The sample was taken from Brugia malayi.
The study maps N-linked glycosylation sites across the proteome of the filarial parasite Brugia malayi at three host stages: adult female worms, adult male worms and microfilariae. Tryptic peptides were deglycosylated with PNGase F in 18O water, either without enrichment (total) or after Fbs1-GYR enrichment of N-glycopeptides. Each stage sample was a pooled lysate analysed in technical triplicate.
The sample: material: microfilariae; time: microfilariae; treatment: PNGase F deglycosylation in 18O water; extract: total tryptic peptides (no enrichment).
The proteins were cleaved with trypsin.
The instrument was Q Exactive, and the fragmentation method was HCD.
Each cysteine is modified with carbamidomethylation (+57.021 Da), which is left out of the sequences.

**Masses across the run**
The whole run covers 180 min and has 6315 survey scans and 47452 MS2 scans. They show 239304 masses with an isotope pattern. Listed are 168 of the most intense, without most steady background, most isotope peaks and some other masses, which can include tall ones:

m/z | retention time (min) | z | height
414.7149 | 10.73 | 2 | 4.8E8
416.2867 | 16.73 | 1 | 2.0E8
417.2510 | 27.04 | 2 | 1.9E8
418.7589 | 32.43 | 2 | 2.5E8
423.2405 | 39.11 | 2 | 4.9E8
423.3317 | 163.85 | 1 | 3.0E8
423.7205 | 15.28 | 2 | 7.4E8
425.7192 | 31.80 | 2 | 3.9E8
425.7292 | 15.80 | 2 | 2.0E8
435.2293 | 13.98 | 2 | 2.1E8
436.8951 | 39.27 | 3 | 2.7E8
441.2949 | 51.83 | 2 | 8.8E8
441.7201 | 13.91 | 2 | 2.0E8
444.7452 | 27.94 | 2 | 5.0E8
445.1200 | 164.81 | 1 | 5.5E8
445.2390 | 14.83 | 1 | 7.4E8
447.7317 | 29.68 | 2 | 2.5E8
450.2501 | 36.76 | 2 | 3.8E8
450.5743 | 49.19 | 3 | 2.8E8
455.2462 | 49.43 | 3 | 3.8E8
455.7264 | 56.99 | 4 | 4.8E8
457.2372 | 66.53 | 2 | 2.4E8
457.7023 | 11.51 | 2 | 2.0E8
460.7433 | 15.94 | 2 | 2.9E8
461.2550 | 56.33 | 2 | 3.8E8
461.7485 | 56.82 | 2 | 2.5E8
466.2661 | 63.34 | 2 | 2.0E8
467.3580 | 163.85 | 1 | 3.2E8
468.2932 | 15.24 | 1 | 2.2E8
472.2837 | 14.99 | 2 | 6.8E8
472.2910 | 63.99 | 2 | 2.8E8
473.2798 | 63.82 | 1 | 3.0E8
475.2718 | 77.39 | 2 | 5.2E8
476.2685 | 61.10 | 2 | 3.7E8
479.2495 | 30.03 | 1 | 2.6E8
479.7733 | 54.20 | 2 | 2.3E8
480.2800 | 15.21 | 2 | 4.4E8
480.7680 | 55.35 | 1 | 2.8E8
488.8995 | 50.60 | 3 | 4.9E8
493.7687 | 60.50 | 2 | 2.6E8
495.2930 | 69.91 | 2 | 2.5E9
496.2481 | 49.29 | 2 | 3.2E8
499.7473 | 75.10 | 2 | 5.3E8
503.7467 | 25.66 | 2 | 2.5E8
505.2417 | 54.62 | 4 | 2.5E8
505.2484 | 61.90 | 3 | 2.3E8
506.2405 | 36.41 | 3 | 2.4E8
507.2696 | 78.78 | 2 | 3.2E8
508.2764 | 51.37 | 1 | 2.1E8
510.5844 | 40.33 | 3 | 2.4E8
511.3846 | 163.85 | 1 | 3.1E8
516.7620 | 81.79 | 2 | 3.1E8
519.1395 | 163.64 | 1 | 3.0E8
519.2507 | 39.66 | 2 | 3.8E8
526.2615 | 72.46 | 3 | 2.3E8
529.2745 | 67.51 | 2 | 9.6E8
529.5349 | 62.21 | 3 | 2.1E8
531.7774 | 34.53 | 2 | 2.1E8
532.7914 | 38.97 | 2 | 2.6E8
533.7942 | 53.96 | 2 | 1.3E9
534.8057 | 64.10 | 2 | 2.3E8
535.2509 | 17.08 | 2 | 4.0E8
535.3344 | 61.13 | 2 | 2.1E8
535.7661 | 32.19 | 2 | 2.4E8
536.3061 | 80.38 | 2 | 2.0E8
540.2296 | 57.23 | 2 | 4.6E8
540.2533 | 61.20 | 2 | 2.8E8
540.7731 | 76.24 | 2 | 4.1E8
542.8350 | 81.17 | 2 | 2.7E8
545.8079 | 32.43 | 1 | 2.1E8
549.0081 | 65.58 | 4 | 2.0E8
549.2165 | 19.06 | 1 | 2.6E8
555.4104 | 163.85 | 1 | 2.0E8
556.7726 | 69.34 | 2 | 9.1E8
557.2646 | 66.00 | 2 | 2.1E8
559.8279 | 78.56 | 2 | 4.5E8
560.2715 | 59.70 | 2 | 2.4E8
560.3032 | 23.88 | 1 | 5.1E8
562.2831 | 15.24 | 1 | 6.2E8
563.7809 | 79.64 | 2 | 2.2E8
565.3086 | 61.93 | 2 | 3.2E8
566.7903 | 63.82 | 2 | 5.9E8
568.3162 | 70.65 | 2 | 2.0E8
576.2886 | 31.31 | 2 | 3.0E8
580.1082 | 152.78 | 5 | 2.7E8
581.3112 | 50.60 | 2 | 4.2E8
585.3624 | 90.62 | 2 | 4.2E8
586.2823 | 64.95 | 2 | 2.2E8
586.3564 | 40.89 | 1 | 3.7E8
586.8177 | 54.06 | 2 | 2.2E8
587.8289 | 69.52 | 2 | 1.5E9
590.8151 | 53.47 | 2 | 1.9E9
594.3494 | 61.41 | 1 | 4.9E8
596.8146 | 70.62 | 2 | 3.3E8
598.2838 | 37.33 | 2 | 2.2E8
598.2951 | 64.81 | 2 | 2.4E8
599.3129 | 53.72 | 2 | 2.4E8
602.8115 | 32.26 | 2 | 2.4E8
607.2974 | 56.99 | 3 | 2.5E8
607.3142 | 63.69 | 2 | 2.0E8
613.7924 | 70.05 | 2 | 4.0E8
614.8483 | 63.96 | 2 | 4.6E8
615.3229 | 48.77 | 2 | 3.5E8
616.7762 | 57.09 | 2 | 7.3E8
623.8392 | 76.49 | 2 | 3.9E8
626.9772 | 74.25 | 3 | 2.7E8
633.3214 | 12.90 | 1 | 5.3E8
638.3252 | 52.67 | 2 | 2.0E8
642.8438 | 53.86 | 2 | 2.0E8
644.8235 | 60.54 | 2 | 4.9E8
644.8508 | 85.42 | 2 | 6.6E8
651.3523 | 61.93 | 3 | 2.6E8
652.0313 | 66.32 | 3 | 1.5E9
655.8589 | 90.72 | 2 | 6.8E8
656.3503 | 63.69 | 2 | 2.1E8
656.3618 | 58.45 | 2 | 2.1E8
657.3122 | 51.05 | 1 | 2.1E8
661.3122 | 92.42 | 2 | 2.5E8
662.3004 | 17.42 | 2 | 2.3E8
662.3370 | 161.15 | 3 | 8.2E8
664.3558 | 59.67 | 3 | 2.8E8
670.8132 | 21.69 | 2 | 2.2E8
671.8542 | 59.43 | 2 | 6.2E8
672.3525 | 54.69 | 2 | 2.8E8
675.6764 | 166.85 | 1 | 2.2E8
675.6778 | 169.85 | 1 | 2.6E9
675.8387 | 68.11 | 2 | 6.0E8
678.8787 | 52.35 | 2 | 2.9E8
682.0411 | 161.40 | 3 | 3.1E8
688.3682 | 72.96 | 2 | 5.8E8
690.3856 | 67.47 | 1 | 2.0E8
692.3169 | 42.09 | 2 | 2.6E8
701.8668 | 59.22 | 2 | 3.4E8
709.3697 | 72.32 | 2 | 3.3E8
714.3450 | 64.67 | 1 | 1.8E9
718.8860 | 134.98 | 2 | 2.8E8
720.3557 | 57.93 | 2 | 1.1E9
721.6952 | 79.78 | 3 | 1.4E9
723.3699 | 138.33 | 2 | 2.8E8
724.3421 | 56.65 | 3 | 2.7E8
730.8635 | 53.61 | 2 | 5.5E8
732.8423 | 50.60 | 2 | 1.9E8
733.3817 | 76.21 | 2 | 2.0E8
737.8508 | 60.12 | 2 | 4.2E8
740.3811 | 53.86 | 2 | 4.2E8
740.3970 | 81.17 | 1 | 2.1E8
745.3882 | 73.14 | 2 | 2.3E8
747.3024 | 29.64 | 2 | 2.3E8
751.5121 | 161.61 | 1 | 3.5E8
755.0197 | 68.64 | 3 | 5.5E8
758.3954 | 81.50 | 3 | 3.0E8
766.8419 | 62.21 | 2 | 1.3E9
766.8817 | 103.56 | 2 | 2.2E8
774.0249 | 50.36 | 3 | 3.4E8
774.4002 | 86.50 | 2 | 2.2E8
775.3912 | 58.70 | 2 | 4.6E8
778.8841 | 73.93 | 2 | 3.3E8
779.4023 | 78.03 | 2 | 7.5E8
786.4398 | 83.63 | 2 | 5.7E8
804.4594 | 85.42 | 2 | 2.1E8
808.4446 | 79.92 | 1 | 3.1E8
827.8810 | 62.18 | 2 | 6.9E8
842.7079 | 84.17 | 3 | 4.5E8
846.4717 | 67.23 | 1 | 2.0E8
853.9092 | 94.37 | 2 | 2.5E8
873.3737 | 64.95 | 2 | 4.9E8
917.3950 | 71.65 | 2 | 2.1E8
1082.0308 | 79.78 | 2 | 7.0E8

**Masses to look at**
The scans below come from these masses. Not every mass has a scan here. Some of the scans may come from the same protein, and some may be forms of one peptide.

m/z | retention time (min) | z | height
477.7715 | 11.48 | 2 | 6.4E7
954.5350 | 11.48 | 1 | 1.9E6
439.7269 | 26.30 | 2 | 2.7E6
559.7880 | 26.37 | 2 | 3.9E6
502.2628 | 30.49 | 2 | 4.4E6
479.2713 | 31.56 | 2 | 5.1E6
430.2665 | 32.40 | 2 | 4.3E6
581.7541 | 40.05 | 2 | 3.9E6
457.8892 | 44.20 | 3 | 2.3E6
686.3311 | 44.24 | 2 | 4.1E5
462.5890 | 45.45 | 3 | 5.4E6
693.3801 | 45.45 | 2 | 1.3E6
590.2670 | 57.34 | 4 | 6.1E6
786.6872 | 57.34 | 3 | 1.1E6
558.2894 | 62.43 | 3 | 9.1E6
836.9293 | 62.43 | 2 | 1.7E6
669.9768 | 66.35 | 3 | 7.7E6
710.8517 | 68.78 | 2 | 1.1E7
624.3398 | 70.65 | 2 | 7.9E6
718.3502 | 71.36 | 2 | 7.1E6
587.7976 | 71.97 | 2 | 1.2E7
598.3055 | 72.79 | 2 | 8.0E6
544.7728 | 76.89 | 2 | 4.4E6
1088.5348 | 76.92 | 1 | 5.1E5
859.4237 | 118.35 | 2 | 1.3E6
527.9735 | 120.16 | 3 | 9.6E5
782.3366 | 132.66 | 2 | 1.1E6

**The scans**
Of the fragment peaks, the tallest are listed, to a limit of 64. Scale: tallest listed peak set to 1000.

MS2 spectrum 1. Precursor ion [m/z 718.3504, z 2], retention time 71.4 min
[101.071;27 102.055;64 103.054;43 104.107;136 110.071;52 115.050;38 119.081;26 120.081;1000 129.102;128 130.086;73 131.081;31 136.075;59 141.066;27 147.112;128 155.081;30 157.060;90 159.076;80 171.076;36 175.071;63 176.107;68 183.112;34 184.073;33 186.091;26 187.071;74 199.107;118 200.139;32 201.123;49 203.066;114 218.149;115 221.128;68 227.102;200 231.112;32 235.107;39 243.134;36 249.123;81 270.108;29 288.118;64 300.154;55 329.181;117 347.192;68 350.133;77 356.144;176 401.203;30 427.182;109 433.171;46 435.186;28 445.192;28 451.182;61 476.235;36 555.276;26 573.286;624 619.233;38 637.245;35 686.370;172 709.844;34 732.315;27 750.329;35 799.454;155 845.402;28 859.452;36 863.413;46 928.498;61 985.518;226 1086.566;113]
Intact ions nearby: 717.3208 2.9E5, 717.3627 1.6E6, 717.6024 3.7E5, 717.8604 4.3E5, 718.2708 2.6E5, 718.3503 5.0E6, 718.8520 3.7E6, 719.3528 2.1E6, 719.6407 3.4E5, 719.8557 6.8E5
Proposed peptides:
1. SDFTGELLPEEAK 99%
Protein: Moesin/ezrin/radixin homolog 1 (Bma-frm-1, A0A4E9FQZ8)
Peak assignments:
* 147.11 = y1
* 218.15 = y2
* 347.19 = y3
* 476.24 = y4
* 573.29 = y5
* 686.37 = y6
* 799.45 = y7
* 928.50 = y8
* 985.52 = y9
* 1086.57 = y10
* 203.07 = b2
* 350.13 = b3
* 451.18 = b4
* 637.25 = b6
* 750.33 = b7
* 863.41 = b8
* 129.10 = y1-H2O
* 130.09 = y1-NH3
* 200.14 = y2-H2O
* 201.12 = y2-NH3
* 329.18 = y3-H2O
* 555.28 = y5-H2O
* 433.17 = b4-H2O
* 619.23 = b6-H2O
* 732.32 = b7-H2O
* 845.40 = b8-H2O
* 175.07 = a2
* 131.08 = TG-CO internal
* 141.07 = TG-H2O internal
* 159.08 = TG internal
* 187.07 = GE internal
* 199.11 = PE-CO internal
* 221.13 = FT-CO internal
* 227.10 = PE internal
* 231.11 = FT-H2O internal
* 243.13 = EL internal
* 249.12 = FT internal
* 270.11 = TGE-H2O internal
* 288.12 = TGE internal
* 300.15 = GEL internal
* 356.14 = PEE internal
* 401.20 = TGEL internal
* 427.18 = PEEA internal
* 435.19 = FTGE internal
* 102.06 = immonium E
* 120.08 = immonium F

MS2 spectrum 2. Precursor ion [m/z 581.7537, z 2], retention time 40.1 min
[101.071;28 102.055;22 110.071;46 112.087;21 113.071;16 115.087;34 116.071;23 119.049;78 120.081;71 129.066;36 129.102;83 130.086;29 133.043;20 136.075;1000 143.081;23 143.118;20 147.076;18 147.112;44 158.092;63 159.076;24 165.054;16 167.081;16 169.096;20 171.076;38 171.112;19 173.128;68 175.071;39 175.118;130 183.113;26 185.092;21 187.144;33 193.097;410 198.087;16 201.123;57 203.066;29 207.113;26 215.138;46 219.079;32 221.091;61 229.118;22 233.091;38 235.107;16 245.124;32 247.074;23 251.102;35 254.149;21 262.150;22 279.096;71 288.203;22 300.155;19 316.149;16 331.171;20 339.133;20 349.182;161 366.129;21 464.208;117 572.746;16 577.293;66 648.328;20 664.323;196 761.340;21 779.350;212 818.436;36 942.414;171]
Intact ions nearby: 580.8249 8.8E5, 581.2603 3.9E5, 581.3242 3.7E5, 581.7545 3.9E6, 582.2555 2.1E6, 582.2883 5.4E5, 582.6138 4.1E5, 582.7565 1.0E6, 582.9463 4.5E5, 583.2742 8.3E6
Proposed peptides:
1. GYYDSIDSSR 99%
Protein: Moesin/ezrin/radixin homolog 1 (Bma-frm-1, A0A4E9FQZ8)
Peak assignments:
* 175.12 = y1
* 262.15 = y2
* 349.18 = y3
* 464.21 = y4
* 577.29 = y5
* 664.32 = y6
* 779.35 = y7
* 942.41 = y8
* 221.09 = b2
* 158.09 = y1-NH3
* 245.12 = y2-NH3
* 331.17 = y3-H2O
* 761.34 = y7-H2O
* 193.10 = a2
* 572.75 = p-H2O 2+
* 147.08 = SS-CO internal
* 173.13 = SI-CO internal
* 175.07 = SS internal
* 183.11 = SI-H2O internal
* 201.12 = SI internal
* 203.07 = DS internal
* 229.12 = ID internal
* 251.10 = YD-CO internal
* 279.10 = YD internal
* 316.15 = DSI internal
* 366.13 = YDS internal
* 112.09 = immonium R-NH3
* 136.08 = immonium Y

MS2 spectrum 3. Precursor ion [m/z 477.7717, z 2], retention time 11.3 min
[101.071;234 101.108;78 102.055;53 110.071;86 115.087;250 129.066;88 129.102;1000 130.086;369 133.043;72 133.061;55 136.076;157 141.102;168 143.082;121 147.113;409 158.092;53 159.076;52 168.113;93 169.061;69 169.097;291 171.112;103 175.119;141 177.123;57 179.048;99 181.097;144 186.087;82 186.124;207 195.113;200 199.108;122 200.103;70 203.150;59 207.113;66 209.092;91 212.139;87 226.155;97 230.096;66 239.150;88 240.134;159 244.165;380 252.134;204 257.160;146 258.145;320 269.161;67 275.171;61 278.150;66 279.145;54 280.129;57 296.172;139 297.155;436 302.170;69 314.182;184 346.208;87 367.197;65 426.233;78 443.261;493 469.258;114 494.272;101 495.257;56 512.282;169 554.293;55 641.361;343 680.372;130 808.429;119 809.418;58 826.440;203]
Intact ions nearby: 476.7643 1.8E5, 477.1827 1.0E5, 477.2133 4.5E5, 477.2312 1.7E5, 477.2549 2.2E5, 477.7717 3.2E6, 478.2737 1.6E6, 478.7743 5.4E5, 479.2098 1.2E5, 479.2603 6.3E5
Proposed peptides:
1. KGQPTPAQK 99%
Protein: Histone H2A (bma-htz-1, A0A0K0JIB9)
Peak assignments:
* 147.11 = y1
* 275.17 = y2
* 346.21 = y3
* 443.26 = y4
* 641.36 = y6
* 826.44 = y8
* 186.12 = b2
* 314.18 = b3
* 512.28 = b5
* 680.37 = b7
* 808.43 = b8
* 129.10 = y1-H2O
* 130.09 = y1-NH3
* 257.16 = y2-H2O
* 258.15 = y2-NH3
* 426.23 = y4-NH3
* 809.42 = y8-NH3
* 168.11 = b2-H2O
* 169.10 = b2-NH3
* 296.17 = b3-H2O
* 297.16 = b3-NH3
* 494.27 = b5-H2O
* 495.26 = b5-NH3
* 101.11 = a1
* 469.26 = p-NH3 2+
* 158.09 = GQ-CO internal
* 171.11 = PT-CO internal
* 181.10 = PT-H2O internal
* 186.09 = GQ internal
* 199.11 = PT internal
* 200.10 = AQ internal
* 367.20 = PTPA internal
* 101.07 = immonium Q

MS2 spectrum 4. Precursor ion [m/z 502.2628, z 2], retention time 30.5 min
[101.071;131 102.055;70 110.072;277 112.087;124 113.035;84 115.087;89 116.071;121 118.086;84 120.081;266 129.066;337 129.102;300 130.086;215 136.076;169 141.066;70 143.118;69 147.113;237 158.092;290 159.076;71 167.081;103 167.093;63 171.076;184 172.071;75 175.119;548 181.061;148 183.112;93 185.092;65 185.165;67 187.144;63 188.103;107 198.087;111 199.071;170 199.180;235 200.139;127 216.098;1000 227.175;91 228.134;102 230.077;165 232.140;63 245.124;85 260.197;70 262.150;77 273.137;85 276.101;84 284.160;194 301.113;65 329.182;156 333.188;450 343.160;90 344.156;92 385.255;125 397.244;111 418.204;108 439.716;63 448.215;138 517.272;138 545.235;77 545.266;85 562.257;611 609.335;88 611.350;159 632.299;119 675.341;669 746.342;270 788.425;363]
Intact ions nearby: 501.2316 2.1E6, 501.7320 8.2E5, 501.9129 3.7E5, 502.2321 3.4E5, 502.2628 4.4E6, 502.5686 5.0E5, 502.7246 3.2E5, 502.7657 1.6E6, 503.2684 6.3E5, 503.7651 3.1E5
Proposed peptides:
1. TNIINDASR 99%
Protein: BMA-HSP-43, isoform a (Bma-hsp-43, A0A1P6CGY2)
Peak assignments:
* 175.12 = y1
* 262.15 = y2
* 333.19 = y3
* 448.22 = y4
* 562.26 = y5
* 675.34 = y6
* 788.43 = y7
* 216.10 = b2
* 329.18 = b3
* 158.09 = y1-NH3
* 245.12 = y2-NH3
* 545.24 = y5-NH3
* 198.09 = b2-H2O
* 199.07 = b2-NH3
* 188.10 = a2
* 141.07 = AS-H2O internal
* 159.08 = AS internal
* 199.18 = II-CO internal
* 200.14 = NI-CO internal
* 227.18 = II internal
* 228.13 = NI internal
* 230.08 = ND internal
* 301.11 = NDA internal
* 343.16 = IND internal
* 112.09 = immonium R-NH3

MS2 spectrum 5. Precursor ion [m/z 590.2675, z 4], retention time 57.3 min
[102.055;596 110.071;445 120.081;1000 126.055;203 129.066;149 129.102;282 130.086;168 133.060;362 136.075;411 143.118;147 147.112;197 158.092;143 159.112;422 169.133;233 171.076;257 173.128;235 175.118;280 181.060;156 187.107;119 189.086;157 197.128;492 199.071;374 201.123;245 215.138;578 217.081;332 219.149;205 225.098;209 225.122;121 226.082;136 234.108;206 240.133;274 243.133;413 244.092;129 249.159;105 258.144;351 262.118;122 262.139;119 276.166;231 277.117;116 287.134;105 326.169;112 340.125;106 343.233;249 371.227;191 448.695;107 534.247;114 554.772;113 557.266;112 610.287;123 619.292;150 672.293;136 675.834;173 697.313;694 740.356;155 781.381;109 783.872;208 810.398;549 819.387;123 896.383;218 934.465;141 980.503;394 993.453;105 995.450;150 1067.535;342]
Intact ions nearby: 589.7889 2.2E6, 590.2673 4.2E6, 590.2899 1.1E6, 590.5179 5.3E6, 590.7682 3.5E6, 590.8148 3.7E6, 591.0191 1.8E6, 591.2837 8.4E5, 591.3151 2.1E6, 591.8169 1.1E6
Proposed peptides:
1. ESENFNASEIEIVSHDSHADK 99%
Protein: Moesin/ezrin/radixin homolog 1 (Bma-frm-1, A0A4E9FQZ8)
Peak assignments:
* 147.11 = y1
* 262.14 = y2
* 557.27 = y5
* 672.29 = y6
* 896.38 = y8
* 448.70 = y8 2+
* 995.45 = y9
* 554.77 = y10 2+
* 619.29 = y11 2+
* 675.83 = y12 2+
* 740.36 = y13 2+
* 783.87 = y14 2+
* 819.39 = y15 2+
* 217.08 = b2
* 129.10 = y1-H2O
* 130.09 = y1-NH3
* 610.29 = y11-H2O 2+
* 199.07 = b2-H2O
* 102.06 = a1
* 189.09 = a2
* 340.13 = SHD internal
* 110.07 = immonium H
* 120.08 = immonium F
Likely interfering peptide: ISGLIYEETR (2+), giving y1 175.12, b2 201.12, b3 258.14, y2 276.17, b4 371.23, y4 534.25, y5 697.31, y6 810.40, y8 980.50, y9 1067.54

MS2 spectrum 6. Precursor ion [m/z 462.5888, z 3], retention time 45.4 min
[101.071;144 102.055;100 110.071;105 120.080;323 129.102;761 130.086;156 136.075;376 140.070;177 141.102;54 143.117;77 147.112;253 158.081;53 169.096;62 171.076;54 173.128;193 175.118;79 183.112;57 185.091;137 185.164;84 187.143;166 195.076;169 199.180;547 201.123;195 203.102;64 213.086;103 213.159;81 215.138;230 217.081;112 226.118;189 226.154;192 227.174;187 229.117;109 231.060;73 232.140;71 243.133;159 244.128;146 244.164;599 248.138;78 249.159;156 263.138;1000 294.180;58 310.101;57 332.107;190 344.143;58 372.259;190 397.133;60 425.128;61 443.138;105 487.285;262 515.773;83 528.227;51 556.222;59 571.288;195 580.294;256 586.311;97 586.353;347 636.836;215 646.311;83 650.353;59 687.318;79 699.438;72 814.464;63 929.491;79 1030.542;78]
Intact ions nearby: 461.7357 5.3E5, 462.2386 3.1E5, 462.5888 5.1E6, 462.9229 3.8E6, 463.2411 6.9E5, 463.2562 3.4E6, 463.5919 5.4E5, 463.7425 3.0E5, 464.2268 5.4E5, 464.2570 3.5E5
Proposed peptides:
1. ILETDDIVDKPK 99%
Protein: Moesin/ezrin/radixin homolog 1 (Bma-frm-1, A0A4E9FQZ8)
Peak assignments:
* 147.11 = y1
* 244.16 = y2
* 372.26 = y3
* 487.29 = y4
* 586.35 = y5
* 699.44 = y6
* 814.46 = y7
* 929.49 = y8
* 1030.54 = y9
* 515.77 = y9 2+
* 580.29 = y10 2+
* 636.84 = y11 2+
* 227.17 = b2
* 687.32 = b6
* 129.10 = y1-H2O
* 130.09 = y1-NH3
* 226.15 = y2-H2O
* 571.29 = y10-H2O 2+
* 199.18 = a2
* 332.11 = TDD internal
* 344.14 = DDI internal
* 102.06 = immonium E

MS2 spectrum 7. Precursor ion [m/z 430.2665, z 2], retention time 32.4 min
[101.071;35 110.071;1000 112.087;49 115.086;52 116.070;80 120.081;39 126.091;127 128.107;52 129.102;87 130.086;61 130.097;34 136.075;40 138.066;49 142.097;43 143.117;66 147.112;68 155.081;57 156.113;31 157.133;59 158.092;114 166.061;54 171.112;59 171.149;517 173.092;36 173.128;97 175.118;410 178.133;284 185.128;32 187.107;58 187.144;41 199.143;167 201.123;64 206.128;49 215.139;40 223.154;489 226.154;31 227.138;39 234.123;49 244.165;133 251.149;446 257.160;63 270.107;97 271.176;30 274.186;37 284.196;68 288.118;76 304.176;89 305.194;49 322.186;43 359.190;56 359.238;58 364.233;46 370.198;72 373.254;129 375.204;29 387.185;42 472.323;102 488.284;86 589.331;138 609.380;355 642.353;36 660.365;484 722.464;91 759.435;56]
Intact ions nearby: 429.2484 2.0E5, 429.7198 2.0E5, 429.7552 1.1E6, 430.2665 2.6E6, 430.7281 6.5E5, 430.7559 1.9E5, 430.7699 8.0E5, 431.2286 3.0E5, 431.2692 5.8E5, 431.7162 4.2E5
Proposed peptides:
1. HLHLAIR 95%
Protein: Histone H2A (bma-htz-1, A0A0K0JIB9)
Peak assignments:
* 175.12 = y1
* 359.24 = y3
* 472.32 = y4
* 609.38 = y5
* 305.19 = y5 2+
* 722.46 = y6
* 251.15 = b2
* 158.09 = y1-NH3
* 271.18 = y2-NH3
* 370.20 = b3-H2O
* 223.15 = a2
* 157.13 = LA-CO internal
* 185.13 = LA internal
* 322.19 = HLA internal
* 364.23 = LHL internal
* 110.07 = immonium H
* 112.09 = immonium R-NH3

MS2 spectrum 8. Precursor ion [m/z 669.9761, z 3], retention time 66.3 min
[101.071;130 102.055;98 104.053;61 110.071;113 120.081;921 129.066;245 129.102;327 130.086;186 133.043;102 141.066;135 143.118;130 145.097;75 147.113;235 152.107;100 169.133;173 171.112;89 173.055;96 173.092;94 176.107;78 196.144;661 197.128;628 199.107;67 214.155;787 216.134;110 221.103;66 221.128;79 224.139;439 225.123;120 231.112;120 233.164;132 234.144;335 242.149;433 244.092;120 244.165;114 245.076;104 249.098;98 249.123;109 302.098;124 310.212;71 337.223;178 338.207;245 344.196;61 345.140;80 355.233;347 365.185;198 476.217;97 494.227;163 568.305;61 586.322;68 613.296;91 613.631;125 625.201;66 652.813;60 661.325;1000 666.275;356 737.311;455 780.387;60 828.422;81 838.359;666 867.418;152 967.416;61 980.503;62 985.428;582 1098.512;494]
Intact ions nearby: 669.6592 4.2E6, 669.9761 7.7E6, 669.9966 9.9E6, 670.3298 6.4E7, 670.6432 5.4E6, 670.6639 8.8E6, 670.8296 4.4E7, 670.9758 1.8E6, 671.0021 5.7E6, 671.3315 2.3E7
Proposed peptides:
1. QHCTDICIISSEAQFAK 85%
Protein: BMA-PQN-16, isoform e (Bma-pqn-16, A0A1I9FZT3)
Peak assignments:
* 147.11 = y1
* 780.39 = y7
* 867.42 = y8
* 980.50 = y9
* 129.10 = y1-H2O
* 130.09 = y1-NH3
* 249.10 = b2-NH3
* 625.20 = b5-NH3
* 737.31 = b6-H2O
* 101.07 = a1
* 102.06 = immonium E
* 110.07 = immonium H
* 120.08 = immonium F
* 133.04 = immonium C(cam)
Likely interfering peptide: QLLFTAGDEMSK (2+), giving y2 234.14, b2 242.15, b3 355.23, y3 365.19, y4 494.23, y6 666.28, y8 838.36, y9 985.43, y10 1098.51

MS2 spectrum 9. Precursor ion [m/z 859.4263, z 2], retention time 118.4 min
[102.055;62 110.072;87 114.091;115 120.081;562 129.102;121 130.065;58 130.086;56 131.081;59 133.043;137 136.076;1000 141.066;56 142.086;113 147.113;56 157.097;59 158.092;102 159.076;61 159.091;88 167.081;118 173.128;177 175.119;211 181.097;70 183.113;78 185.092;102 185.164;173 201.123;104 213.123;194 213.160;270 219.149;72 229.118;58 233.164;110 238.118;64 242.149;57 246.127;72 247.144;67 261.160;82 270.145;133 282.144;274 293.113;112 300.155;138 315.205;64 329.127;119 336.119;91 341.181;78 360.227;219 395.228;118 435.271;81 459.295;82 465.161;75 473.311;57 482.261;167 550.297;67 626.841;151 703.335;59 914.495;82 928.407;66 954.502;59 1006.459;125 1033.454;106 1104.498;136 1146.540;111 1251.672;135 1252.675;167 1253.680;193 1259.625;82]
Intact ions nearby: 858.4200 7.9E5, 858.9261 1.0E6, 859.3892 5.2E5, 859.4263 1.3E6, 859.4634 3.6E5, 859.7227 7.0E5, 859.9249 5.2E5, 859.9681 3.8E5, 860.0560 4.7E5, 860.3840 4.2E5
Proposed peptides:
1. GDYEPSLQYIDFLR isolated at M+2 65%
Protein: Moesin/ezrin/radixin homolog 1 (Bma-frm-1, A0A4E9FQZ8), if the peptide is right
Peak assignments:
* 175.12 = y1
* 435.27 = y3
* 550.30 = y4
* 954.50 = y7
* 1251.67 = y10
* 336.12 = b3
* 465.16 = b4
* 158.09 = y1-NH3
* 102.06 = immonium E
* 120.08 = immonium F
* 136.08 = immonium Y
* 1252.68 = y10 iso1
* 1253.68 = y10 iso2

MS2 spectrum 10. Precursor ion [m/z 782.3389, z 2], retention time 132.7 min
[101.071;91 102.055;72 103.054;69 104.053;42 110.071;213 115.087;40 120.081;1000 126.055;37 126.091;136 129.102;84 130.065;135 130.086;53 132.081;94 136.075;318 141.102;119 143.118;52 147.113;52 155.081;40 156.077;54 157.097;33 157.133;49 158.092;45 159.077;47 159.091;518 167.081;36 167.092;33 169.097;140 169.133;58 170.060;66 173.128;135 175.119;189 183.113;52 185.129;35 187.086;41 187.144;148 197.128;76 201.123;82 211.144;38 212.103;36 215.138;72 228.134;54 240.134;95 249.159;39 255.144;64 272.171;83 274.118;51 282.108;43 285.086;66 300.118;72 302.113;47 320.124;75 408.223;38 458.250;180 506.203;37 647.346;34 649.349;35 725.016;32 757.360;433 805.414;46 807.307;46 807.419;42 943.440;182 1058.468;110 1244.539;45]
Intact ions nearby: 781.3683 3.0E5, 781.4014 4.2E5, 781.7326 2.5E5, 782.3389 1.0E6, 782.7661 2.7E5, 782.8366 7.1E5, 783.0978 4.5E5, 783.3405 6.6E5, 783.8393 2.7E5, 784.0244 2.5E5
Proposed peptides:
1. DGFWDWPSDWPR 99%
Protein: BMA-HSP-43, isoform a (Bma-hsp-43, A0A1P6CGY2)
Peak assignments:
* 175.12 = y1
* 272.17 = y2
* 458.25 = y3
* 757.36 = y6
* 943.44 = y7
* 1058.47 = y8
* 1244.54 = y9
* 320.12 = b3
* 506.20 = b4
* 807.31 = b6
* 158.09 = y1-NH3
* 255.14 = y2-NH3
* 302.11 = b3-H2O
* 282.11 = PSD-H2O internal
* 300.12 = PSD internal
* 120.08 = immonium F
* 159.09 = immonium W

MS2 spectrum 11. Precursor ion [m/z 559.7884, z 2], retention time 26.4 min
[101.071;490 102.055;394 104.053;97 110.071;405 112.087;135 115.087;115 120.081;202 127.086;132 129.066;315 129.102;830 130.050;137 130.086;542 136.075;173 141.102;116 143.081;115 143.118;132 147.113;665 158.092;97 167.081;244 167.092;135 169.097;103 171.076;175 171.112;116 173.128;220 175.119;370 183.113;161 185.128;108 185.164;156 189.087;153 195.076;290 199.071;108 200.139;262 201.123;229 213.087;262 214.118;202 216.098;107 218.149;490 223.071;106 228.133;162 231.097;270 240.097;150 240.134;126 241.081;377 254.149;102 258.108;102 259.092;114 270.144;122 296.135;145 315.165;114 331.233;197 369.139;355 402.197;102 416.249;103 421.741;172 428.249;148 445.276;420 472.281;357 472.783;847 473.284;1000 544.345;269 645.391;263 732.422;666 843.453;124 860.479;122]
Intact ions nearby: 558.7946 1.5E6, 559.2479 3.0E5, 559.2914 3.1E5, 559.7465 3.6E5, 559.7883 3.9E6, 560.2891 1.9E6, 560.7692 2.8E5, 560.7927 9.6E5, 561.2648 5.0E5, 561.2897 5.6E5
Proposed peptides:
1. EEQSTVNIAK 99%
Protein: Moesin/ezrin/radixin homolog 1 (Bma-frm-1, A0A4E9FQZ8)
Peak assignments:
* 147.11 = y1
* 218.15 = y2
* 331.23 = y3
* 445.28 = y4
* 544.35 = y5
* 645.39 = y6
* 732.42 = y7
* 860.48 = y8
* 259.09 = b2
* 129.10 = y1-H2O
* 130.09 = y1-NH3
* 200.14 = y2-H2O
* 201.12 = y2-NH3
* 428.25 = y4-NH3
* 843.45 = y8-NH3
* 421.74 = y8-H2O 2+
* 241.08 = b2-H2O
* 369.14 = b3-H2O
* 102.06 = a1
* 231.10 = a2
* 315.17 = TVN internal
* 402.20 = STVN internal
* 101.07 = immonium Q

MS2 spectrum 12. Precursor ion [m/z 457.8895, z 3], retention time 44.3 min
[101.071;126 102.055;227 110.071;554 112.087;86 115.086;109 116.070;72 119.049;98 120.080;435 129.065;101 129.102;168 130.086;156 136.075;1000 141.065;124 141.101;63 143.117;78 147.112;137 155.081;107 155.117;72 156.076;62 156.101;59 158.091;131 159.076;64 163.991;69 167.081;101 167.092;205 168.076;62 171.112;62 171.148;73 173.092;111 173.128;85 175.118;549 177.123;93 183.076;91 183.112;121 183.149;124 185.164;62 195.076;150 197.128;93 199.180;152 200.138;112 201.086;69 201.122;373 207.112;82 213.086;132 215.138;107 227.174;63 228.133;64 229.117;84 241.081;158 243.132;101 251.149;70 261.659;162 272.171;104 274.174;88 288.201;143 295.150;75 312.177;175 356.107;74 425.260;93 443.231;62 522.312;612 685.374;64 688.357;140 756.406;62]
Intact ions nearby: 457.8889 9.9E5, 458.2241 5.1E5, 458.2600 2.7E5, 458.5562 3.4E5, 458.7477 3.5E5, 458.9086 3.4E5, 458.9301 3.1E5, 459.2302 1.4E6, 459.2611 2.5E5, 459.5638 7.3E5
Proposed peptides:
1. EEDIEAYPIHR 99%
Protein: Moesin/ezrin/radixin homolog 1 (Bma-frm-1, A0A4E9FQZ8)
Peak assignments:
* 175.12 = y1
* 312.18 = y2
* 425.26 = y3
* 522.31 = y4
* 261.66 = y4 2+
* 685.37 = y5
* 756.41 = y6
* 443.23 = y7 2+
* 158.09 = y1-NH3
* 295.15 = y2-NH3
* 241.08 = b2-H2O
* 356.11 = b3-H2O
* 102.06 = a1
* 173.09 = EA-CO internal
* 183.08 = EA-H2O internal
* 201.09 = EA internal
* 201.12 = DI-CO internal
* 215.14 = IE-CO internal
* 229.12 = DI internal
* 243.13 = IE internal
* 251.15 = IH internal
* 110.07 = immonium H
* 112.09 = immonium R-NH3
* 136.08 = immonium Y

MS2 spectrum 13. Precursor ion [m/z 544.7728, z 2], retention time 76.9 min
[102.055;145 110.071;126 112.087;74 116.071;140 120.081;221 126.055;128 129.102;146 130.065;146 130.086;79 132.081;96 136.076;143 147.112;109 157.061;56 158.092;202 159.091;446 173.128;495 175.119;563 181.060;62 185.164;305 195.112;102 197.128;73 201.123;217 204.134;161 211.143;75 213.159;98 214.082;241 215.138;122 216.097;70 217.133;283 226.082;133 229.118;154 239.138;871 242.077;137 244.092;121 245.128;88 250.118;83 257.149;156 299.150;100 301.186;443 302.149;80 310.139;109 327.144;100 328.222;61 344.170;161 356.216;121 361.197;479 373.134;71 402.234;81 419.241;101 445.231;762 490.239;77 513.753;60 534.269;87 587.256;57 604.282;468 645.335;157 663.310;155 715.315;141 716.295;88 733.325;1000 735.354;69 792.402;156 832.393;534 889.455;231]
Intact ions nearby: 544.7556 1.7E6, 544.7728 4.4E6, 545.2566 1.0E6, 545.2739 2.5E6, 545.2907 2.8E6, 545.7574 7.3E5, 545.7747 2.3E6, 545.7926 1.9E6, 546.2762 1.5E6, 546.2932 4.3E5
Proposed peptides:
1. [Acetyl]-TLVENEWR 99%
Protein: BMA-HSP-43, isoform a (Bma-hsp-43, A0A1P6CGY2)
Peak assignments:
* 175.12 = y1
* 361.20 = y2
* 490.24 = y3
* 604.28 = y4
* 733.33 = y5
* 832.39 = y6
* 257.15 = b2
* 356.22 = b3
* 158.09 = y1-NH3
* 344.17 = y2-NH3
* 587.26 = y4-NH3
* 715.32 = y5-H2O
* 716.30 = y5-NH3
* 239.14 = b2-H2O
* 116.07 = a1
* 328.22 = a3
* 185.16 = LV-CO internal
* 201.12 = VE-CO internal
* 213.16 = LV internal
* 216.10 = EN-CO internal
* 226.08 = EN-H2O internal
* 229.12 = VE internal
* 244.09 = EN internal
* 373.13 = ENE internal
* 102.06 = immonium E
* 112.09 = immonium R-NH3
* 159.09 = immonium W

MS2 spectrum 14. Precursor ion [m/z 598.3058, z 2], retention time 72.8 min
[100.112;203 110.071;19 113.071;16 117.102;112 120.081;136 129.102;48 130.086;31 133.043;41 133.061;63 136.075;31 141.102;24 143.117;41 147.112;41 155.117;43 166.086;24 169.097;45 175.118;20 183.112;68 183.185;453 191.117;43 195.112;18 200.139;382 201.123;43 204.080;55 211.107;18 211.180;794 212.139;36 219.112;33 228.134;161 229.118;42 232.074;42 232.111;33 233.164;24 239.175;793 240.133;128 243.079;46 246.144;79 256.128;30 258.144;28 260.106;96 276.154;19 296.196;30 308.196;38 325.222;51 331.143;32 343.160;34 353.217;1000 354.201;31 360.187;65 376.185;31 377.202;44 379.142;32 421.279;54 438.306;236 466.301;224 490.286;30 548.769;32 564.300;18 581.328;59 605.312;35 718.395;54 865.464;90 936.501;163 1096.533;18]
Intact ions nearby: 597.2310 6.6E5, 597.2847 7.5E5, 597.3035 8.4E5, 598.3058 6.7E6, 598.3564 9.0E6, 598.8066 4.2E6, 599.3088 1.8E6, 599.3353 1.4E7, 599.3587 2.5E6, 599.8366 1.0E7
Proposed peptides:
1. VCAFLDLTEK 90%
Protein: Moesin/ezrin/radixin homolog 1 (Bma-frm-1, A0A4E9FQZ8)
Peak assignments:
* 147.11 = y1
* 276.15 = y2
* 377.20 = y3
* 490.29 = y4
* 605.31 = y5
* 718.40 = y6
* 865.46 = y7
* 936.50 = y8
* 1096.53 = y9
* 548.77 = y9 2+
* 260.11 = b2
* 331.14 = b3
* 129.10 = y1-H2O
* 130.09 = y1-NH3
* 258.14 = y2-H2O
* 232.11 = a2
* 120.08 = immonium F
* 133.04 = immonium C(cam)

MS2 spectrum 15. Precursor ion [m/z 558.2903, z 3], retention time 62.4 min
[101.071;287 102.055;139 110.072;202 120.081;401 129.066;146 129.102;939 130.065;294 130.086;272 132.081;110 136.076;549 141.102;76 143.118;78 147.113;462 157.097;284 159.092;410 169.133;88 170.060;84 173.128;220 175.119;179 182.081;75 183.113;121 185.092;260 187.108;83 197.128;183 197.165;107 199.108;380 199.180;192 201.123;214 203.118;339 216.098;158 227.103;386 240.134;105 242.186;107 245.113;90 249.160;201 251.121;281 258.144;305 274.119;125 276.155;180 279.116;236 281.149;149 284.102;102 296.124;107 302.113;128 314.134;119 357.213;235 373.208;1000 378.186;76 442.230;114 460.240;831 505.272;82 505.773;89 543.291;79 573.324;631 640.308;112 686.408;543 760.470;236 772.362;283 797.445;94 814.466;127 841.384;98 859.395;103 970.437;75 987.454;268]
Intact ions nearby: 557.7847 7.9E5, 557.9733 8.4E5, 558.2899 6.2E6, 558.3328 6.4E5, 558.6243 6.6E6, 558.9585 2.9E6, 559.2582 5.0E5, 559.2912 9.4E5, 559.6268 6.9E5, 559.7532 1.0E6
Proposed peptides:
1. KLDWNDSQIISPEK 99%
Protein: Moesin/ezrin/radixin homolog 1 (Bma-frm-1, A0A4E9FQZ8)
Peak assignments:
* 147.11 = y1
* 276.16 = y2
* 373.21 = y3
* 187.11 = y3 2+
* 460.24 = y4
* 573.32 = y5
* 686.41 = y6
* 814.47 = y7
* 242.19 = b2
* 357.21 = b3
* 543.29 = b4
* 772.36 = b6
* 859.40 = b7
* 987.45 = b8
* 129.10 = y1-H2O
* 130.09 = y1-NH3
* 258.14 = y2-H2O
* 442.23 = y4-H2O
* 797.45 = y7-NH3
* 640.31 = b5-NH3
* 841.38 = b7-H2O
* 157.10 = SP-CO internal
* 173.13 = IS-CO internal
* 183.11 = IS-H2O internal
* 185.09 = SP internal
* 199.11 = PE-CO internal
* 201.12 = IS internal
* 216.10 = SQ internal
* 227.10 = PE internal
* 274.12 = DW-CO internal
* 296.12 = SPE-H2O internal
* 302.11 = DW internal
* 314.13 = SPE internal
* 101.07 = immonium Q
* 102.06 = immonium E
* 159.09 = immonium W

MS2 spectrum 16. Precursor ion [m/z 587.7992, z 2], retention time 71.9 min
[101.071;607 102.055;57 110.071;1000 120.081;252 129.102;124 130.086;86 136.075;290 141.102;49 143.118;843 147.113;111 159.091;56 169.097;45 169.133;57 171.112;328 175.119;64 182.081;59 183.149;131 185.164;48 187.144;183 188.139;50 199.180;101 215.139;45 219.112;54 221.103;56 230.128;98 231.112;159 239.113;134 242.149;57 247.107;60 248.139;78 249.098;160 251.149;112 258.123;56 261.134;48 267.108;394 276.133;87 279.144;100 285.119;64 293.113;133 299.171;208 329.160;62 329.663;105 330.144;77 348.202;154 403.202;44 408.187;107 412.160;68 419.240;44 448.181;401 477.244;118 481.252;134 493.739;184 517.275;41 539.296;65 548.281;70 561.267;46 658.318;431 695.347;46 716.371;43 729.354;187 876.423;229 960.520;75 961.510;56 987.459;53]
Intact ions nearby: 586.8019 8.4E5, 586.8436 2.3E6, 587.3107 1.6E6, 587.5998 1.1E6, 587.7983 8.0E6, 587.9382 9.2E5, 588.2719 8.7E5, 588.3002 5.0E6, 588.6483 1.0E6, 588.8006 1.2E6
Proposed peptides:
1. GLQFAPIHEY 99%
Protein: Moesin/ezrin/radixin homolog 1 (Bma-frm-1, A0A4E9FQZ8)
Peak assignments:
* 182.08 = y1
* 448.18 = y3
* 561.27 = y4
* 658.32 = y5
* 329.66 = y5 2+
* 729.35 = y6
* 876.42 = y7
* 171.11 = b2
* 299.17 = b3
* 517.28 = b5
* 293.11 = y2-H2O
* 987.46 = y8-NH3
* 493.74 = y8-H2O 2+
* 143.12 = a2
* 141.10 = AP-CO internal
* 169.10 = AP internal
* 219.11 = FA internal
* 239.11 = HE-CO internal
* 242.15 = LQ internal
* 248.14 = QF-CO internal
* 249.10 = HE-H2O internal
* 251.15 = IH internal
* 267.11 = HE internal
* 276.13 = QF internal
* 348.20 = PIH internal
* 419.24 = APIH internal
* 477.24 = PIHE internal
* 101.07 = immonium Q
* 102.06 = immonium E
* 110.07 = immonium H
* 120.08 = immonium F
* 136.08 = immonium Y

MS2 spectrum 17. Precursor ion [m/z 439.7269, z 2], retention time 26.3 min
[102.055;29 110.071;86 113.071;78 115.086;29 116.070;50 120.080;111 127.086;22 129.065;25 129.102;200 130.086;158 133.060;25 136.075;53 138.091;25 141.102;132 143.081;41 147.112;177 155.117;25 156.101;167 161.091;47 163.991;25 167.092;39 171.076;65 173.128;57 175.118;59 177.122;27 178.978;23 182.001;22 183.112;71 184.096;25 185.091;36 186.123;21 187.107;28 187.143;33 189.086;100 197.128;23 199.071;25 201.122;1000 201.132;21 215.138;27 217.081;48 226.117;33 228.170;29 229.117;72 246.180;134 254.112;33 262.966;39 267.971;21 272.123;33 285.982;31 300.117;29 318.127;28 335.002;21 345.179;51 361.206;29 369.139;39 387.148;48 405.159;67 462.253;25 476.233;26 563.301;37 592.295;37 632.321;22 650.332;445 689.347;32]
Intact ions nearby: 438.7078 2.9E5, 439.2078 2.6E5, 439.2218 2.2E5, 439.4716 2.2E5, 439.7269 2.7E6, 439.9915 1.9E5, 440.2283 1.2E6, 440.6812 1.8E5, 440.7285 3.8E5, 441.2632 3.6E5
Proposed peptides:
1. DISTTDVK 95%
Protein: Moesin/ezrin/radixin homolog 1 (Bma-frm-1, A0A4E9FQZ8)
Peak assignments:
* 147.11 = y1
* 246.18 = y2
* 361.21 = y3
* 462.25 = y4
* 563.30 = y5
* 650.33 = y6
* 229.12 = b2
* 129.10 = y1-H2O
* 130.09 = y1-NH3
* 228.17 = y2-H2O
* 632.32 = y6-H2O
* 201.12 = a2
* 161.09 = ST-CO internal
* 171.08 = ST-H2O internal
* 189.09 = ST internal
* 199.07 = TD-H2O internal
* 217.08 = TD internal
* 300.12 = TTD-H2O internal
* 318.13 = TTD internal
* 405.16 = STTD internal

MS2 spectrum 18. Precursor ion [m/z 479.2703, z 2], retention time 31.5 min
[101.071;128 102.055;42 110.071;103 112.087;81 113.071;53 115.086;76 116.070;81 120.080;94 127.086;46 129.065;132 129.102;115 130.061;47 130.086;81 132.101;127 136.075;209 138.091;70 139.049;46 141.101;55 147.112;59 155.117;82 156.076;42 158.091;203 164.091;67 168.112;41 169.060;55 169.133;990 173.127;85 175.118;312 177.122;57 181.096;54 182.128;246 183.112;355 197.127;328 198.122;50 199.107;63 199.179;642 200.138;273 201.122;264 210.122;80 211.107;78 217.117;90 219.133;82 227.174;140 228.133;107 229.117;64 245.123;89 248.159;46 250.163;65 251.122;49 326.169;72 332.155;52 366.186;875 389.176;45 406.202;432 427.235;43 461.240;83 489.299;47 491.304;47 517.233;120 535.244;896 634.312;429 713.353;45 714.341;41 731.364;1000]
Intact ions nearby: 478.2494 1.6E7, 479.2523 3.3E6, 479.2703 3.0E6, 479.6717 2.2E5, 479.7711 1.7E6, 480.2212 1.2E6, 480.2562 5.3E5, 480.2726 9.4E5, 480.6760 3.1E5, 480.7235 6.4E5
Proposed peptides:
1. IIPVEGSSR 99%
Protein: BMA-HSP-43, isoform a (Bma-hsp-43, A0A1P6CGY2)
Peak assignments:
* 175.12 = y1
* 406.20 = y4
* 535.24 = y5
* 634.31 = y6
* 731.36 = y7
* 366.19 = y7 2+
* 227.17 = b2
* 158.09 = y1-NH3
* 245.12 = y2-NH3
* 332.16 = y3-NH3
* 389.18 = y4-NH3
* 517.23 = y5-H2O
* 713.35 = y7-H2O
* 714.34 = y7-NH3
* 199.18 = a2
* 169.13 = PV-CO internal
* 197.13 = PV internal
* 201.12 = VE-CO internal
* 211.11 = VE-H2O internal
* 229.12 = VE internal
* 326.17 = PVE internal
* 102.06 = immonium E
* 112.09 = immonium R-NH3

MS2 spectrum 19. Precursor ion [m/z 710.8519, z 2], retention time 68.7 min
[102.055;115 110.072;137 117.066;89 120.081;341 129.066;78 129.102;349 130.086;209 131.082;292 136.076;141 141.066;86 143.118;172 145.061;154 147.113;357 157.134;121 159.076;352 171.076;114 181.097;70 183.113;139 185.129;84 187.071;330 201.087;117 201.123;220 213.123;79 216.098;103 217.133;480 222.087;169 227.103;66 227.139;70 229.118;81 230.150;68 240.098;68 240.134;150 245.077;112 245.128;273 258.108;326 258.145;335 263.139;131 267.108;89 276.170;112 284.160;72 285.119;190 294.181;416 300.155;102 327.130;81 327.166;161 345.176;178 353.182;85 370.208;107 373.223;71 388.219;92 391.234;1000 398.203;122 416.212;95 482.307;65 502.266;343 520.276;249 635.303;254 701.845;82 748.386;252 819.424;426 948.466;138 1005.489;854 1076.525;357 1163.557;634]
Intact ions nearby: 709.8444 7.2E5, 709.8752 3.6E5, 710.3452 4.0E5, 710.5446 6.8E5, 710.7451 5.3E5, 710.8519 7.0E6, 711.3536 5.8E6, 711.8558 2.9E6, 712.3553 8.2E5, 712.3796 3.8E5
Proposed peptides:
1. SGISAGEALDEPFK 99%
Protein: Moesin/ezrin/radixin homolog 1 (Bma-frm-1, A0A4E9FQZ8)
Peak assignments:
* 147.11 = y1
* 294.18 = y2
* 391.23 = y3
* 520.28 = y4
* 635.30 = y5
* 748.39 = y6
* 819.42 = y7
* 948.47 = y8
* 1005.49 = y9
* 1076.53 = y10
* 1163.56 = y11
* 145.06 = b2
* 258.15 = b3
* 345.18 = b4
* 416.21 = b5
* 129.10 = y1-H2O
* 130.09 = y1-NH3
* 276.17 = y2-H2O
* 373.22 = y3-H2O
* 502.27 = y4-H2O
* 240.13 = b3-H2O
* 327.17 = b4-H2O
* 398.20 = b5-H2O
* 117.07 = a2
* 230.15 = a3
* 388.22 = a5
* 701.85 = p-H2O 2+
* 129.07 = AG internal
* 131.08 = SA-CO internal
* 141.07 = SA-H2O internal
* 157.13 = AL-CO internal
* 159.08 = SA internal
* 183.11 = IS-H2O internal
* 185.13 = AL internal
* 187.07 = GE internal
* 201.09 = EA internal
* 201.12 = IS internal
* 216.10 = SAG internal
* 217.13 = PF-CO internal
* 227.10 = EP internal
* 229.12 = LD internal
* 240.10 = AGE-H2O internal
* 245.08 = DE internal
* 245.13 = PF internal
* 258.11 = AGE internal
* 300.16 = ALD internal
* 102.06 = immonium E
* 120.08 = immonium F

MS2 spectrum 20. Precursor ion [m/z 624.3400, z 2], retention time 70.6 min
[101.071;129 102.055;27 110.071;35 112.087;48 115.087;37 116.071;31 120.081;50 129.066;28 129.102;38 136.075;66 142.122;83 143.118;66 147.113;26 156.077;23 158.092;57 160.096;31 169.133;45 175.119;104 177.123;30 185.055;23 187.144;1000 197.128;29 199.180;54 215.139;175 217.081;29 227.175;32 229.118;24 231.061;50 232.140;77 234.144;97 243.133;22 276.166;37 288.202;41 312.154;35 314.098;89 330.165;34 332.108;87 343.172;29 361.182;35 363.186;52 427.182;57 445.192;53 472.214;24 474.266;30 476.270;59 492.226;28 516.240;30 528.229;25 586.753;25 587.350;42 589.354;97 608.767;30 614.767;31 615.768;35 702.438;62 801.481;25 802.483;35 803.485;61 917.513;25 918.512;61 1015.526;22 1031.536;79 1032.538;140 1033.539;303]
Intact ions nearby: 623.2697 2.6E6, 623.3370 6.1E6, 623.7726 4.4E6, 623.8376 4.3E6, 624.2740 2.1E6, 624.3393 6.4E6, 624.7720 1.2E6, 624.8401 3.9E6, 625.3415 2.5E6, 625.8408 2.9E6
Proposed peptides:
1. TIDDTLLIEGR isolated at M+2 99%
Protein: BMA-HSP-43, isoform a (Bma-hsp-43, A0A1P6CGY2)
Peak assignments:
* 175.12 = y1
* 232.14 = y2
* 361.18 = y3
* 474.27 = y4
* 587.35 = y5
* 801.48 = y7
* 1031.54 = y9
* 215.14 = b2
* 330.17 = b3
* 445.19 = b4
* 158.09 = y1-NH3
* 343.17 = y3-H2O
* 197.13 = b2-H2O
* 312.15 = b3-H2O
* 427.18 = b4-H2O
* 528.23 = b5-H2O
* 187.14 = a2
* 199.18 = LL-CO internal
* 217.08 = DT internal
* 227.18 = LL internal
* 229.12 = ID internal
* 231.06 = DD internal
* 243.13 = IE internal
* 314.10 = DDT-H2O internal
* 332.11 = DDT internal
* 102.06 = immonium E
* 112.09 = immonium R-NH3
* 802.48 = y7 iso1
* 803.49 = y7 iso2
* 1032.54 = y9 iso1
* 1033.54 = y9 iso2

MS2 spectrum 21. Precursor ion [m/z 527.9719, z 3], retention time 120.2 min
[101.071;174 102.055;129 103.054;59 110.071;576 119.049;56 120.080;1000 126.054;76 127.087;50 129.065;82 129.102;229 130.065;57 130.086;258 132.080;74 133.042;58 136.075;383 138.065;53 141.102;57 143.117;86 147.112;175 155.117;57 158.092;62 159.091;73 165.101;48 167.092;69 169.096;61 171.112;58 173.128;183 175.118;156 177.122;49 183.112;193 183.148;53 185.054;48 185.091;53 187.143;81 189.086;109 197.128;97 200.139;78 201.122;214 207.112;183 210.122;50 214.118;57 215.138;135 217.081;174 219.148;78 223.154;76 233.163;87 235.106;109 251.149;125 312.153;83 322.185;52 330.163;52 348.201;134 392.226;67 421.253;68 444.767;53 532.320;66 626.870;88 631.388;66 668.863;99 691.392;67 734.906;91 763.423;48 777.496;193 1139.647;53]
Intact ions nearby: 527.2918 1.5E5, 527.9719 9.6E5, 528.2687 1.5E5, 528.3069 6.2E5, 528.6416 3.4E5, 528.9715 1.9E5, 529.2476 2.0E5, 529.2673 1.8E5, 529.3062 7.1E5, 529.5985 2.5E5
Proposed peptides:
1. ISEISFQPLHLAVK 95%
Protein: Moesin/ezrin/radixin homolog 1 (Bma-frm-1, A0A4E9FQZ8)
Peak assignments:
* 147.11 = y1
* 777.50 = y7
* 1139.65 = y10
* 626.87 = y11 2+
* 691.39 = y12 2+
* 734.91 = y13 2+
* 201.12 = b2
* 330.16 = b3
* 668.86 = b12 2+
* 129.10 = y1-H2O
* 130.09 = y1-NH3
* 444.77 = y8-NH3 2+
* 183.11 = b2-H2O
* 312.15 = b3-H2O
* 173.13 = a2
* 143.12 = AV-CO internal
* 171.11 = AV internal
* 189.09 = SE-CO internal
* 207.11 = SF-CO internal
* 217.08 = SE internal
* 223.15 = LH-CO internal
* 235.11 = SF internal
* 251.15 = LH internal
* 322.19 = HLA internal
* 348.20 = PLH internal
* 421.25 = HLAV internal
* 532.32 = PLHLA internal
* 631.39 = PLHLAV internal
* 101.07 = immonium Q
* 102.06 = immonium E
* 110.07 = immonium H
* 120.08 = immonium F

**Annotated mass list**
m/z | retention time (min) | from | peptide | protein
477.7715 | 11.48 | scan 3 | KGQPTPAQK | bma-htz-1
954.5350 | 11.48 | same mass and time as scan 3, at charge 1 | KGQPTPAQK | bma-htz-1
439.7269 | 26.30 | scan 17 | DISTTDVK | Bma-frm-1
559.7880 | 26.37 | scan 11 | EEQSTVNIAK | Bma-frm-1
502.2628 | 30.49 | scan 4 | TNIINDASR | Bma-hsp-43
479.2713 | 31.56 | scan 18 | IIPVEGSSR | Bma-hsp-43
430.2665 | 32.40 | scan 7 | HLHLAIR | bma-htz-1
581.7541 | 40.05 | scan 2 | GYYDSIDSSR | Bma-frm-1
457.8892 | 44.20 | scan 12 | EEDIEAYPIHR | Bma-frm-1
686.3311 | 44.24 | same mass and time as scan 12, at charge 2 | EEDIEAYPIHR | Bma-frm-1
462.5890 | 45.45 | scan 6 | ILETDDIVDKPK | Bma-frm-1
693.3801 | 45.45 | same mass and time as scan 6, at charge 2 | ILETDDIVDKPK | Bma-frm-1
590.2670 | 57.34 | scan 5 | ESENFNASEIEIVSHDSHADK | Bma-frm-1
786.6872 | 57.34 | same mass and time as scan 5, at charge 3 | ESENFNASEIEIVSHDSHADK | Bma-frm-1
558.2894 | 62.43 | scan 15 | KLDWNDSQIISPEK | Bma-frm-1
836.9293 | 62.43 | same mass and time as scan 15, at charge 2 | KLDWNDSQIISPEK | Bma-frm-1
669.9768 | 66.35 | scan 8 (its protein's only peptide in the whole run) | QHCTDICIISSEAQFAK | Bma-pqn-16 (rests on one peptide)
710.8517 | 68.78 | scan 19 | SGISAGEALDEPFK | Bma-frm-1
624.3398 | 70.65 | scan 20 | TIDDTLLIEGR isolated at M+2 | Bma-hsp-43
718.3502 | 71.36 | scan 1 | SDFTGELLPEEAK | Bma-frm-1
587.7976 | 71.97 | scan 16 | GLQFAPIHEY | Bma-frm-1
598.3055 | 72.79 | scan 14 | VCAFLDLTEK | Bma-frm-1
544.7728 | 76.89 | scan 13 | [Acetyl]-TLVENEWR | Bma-hsp-43
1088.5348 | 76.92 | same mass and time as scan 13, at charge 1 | [Acetyl]-TLVENEWR | Bma-hsp-43
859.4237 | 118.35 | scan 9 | GDYEPSLQYIDFLR isolated at M+2 (uncertain) | Bma-frm-1, if the peptide is right
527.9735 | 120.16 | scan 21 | ISEISFQPLHLAVK | Bma-frm-1
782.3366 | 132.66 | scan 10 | DGFWDWPSDWPR | Bma-hsp-43

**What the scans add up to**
- Scans 1, 2, 5, 6, 11, 12, 14, 15, 16, 17, 19 and 21: 12 peptides of Moesin/ezrin/radixin homolog 1 (Bma-frm-1, A0A4E9FQZ8). These scans cover residues 49-58, 378-391, 573-583, 611-622, 662-671, 1051-1064, 1120-1129, 1523-1530, 1943-1952, 1989-2002 and 2062-2095 of its 2312 residues. Scan 9 may belong here too.
- Scans 3 and 7: 2 peptides of Histone H2A (bma-htz-1, A0A0K0JIB9). These scans cover residues 88-94 and 124-132 of its 136 residues.
- Scans 4, 10, 13, 18 and 20: 5 peptides of BMA-HSP-43, isoform a (Bma-hsp-43, A0A1P6CGY2). These scans cover residues 2-9, 55-66, 111-119, 138-148 and 204-212 of its 357 residues.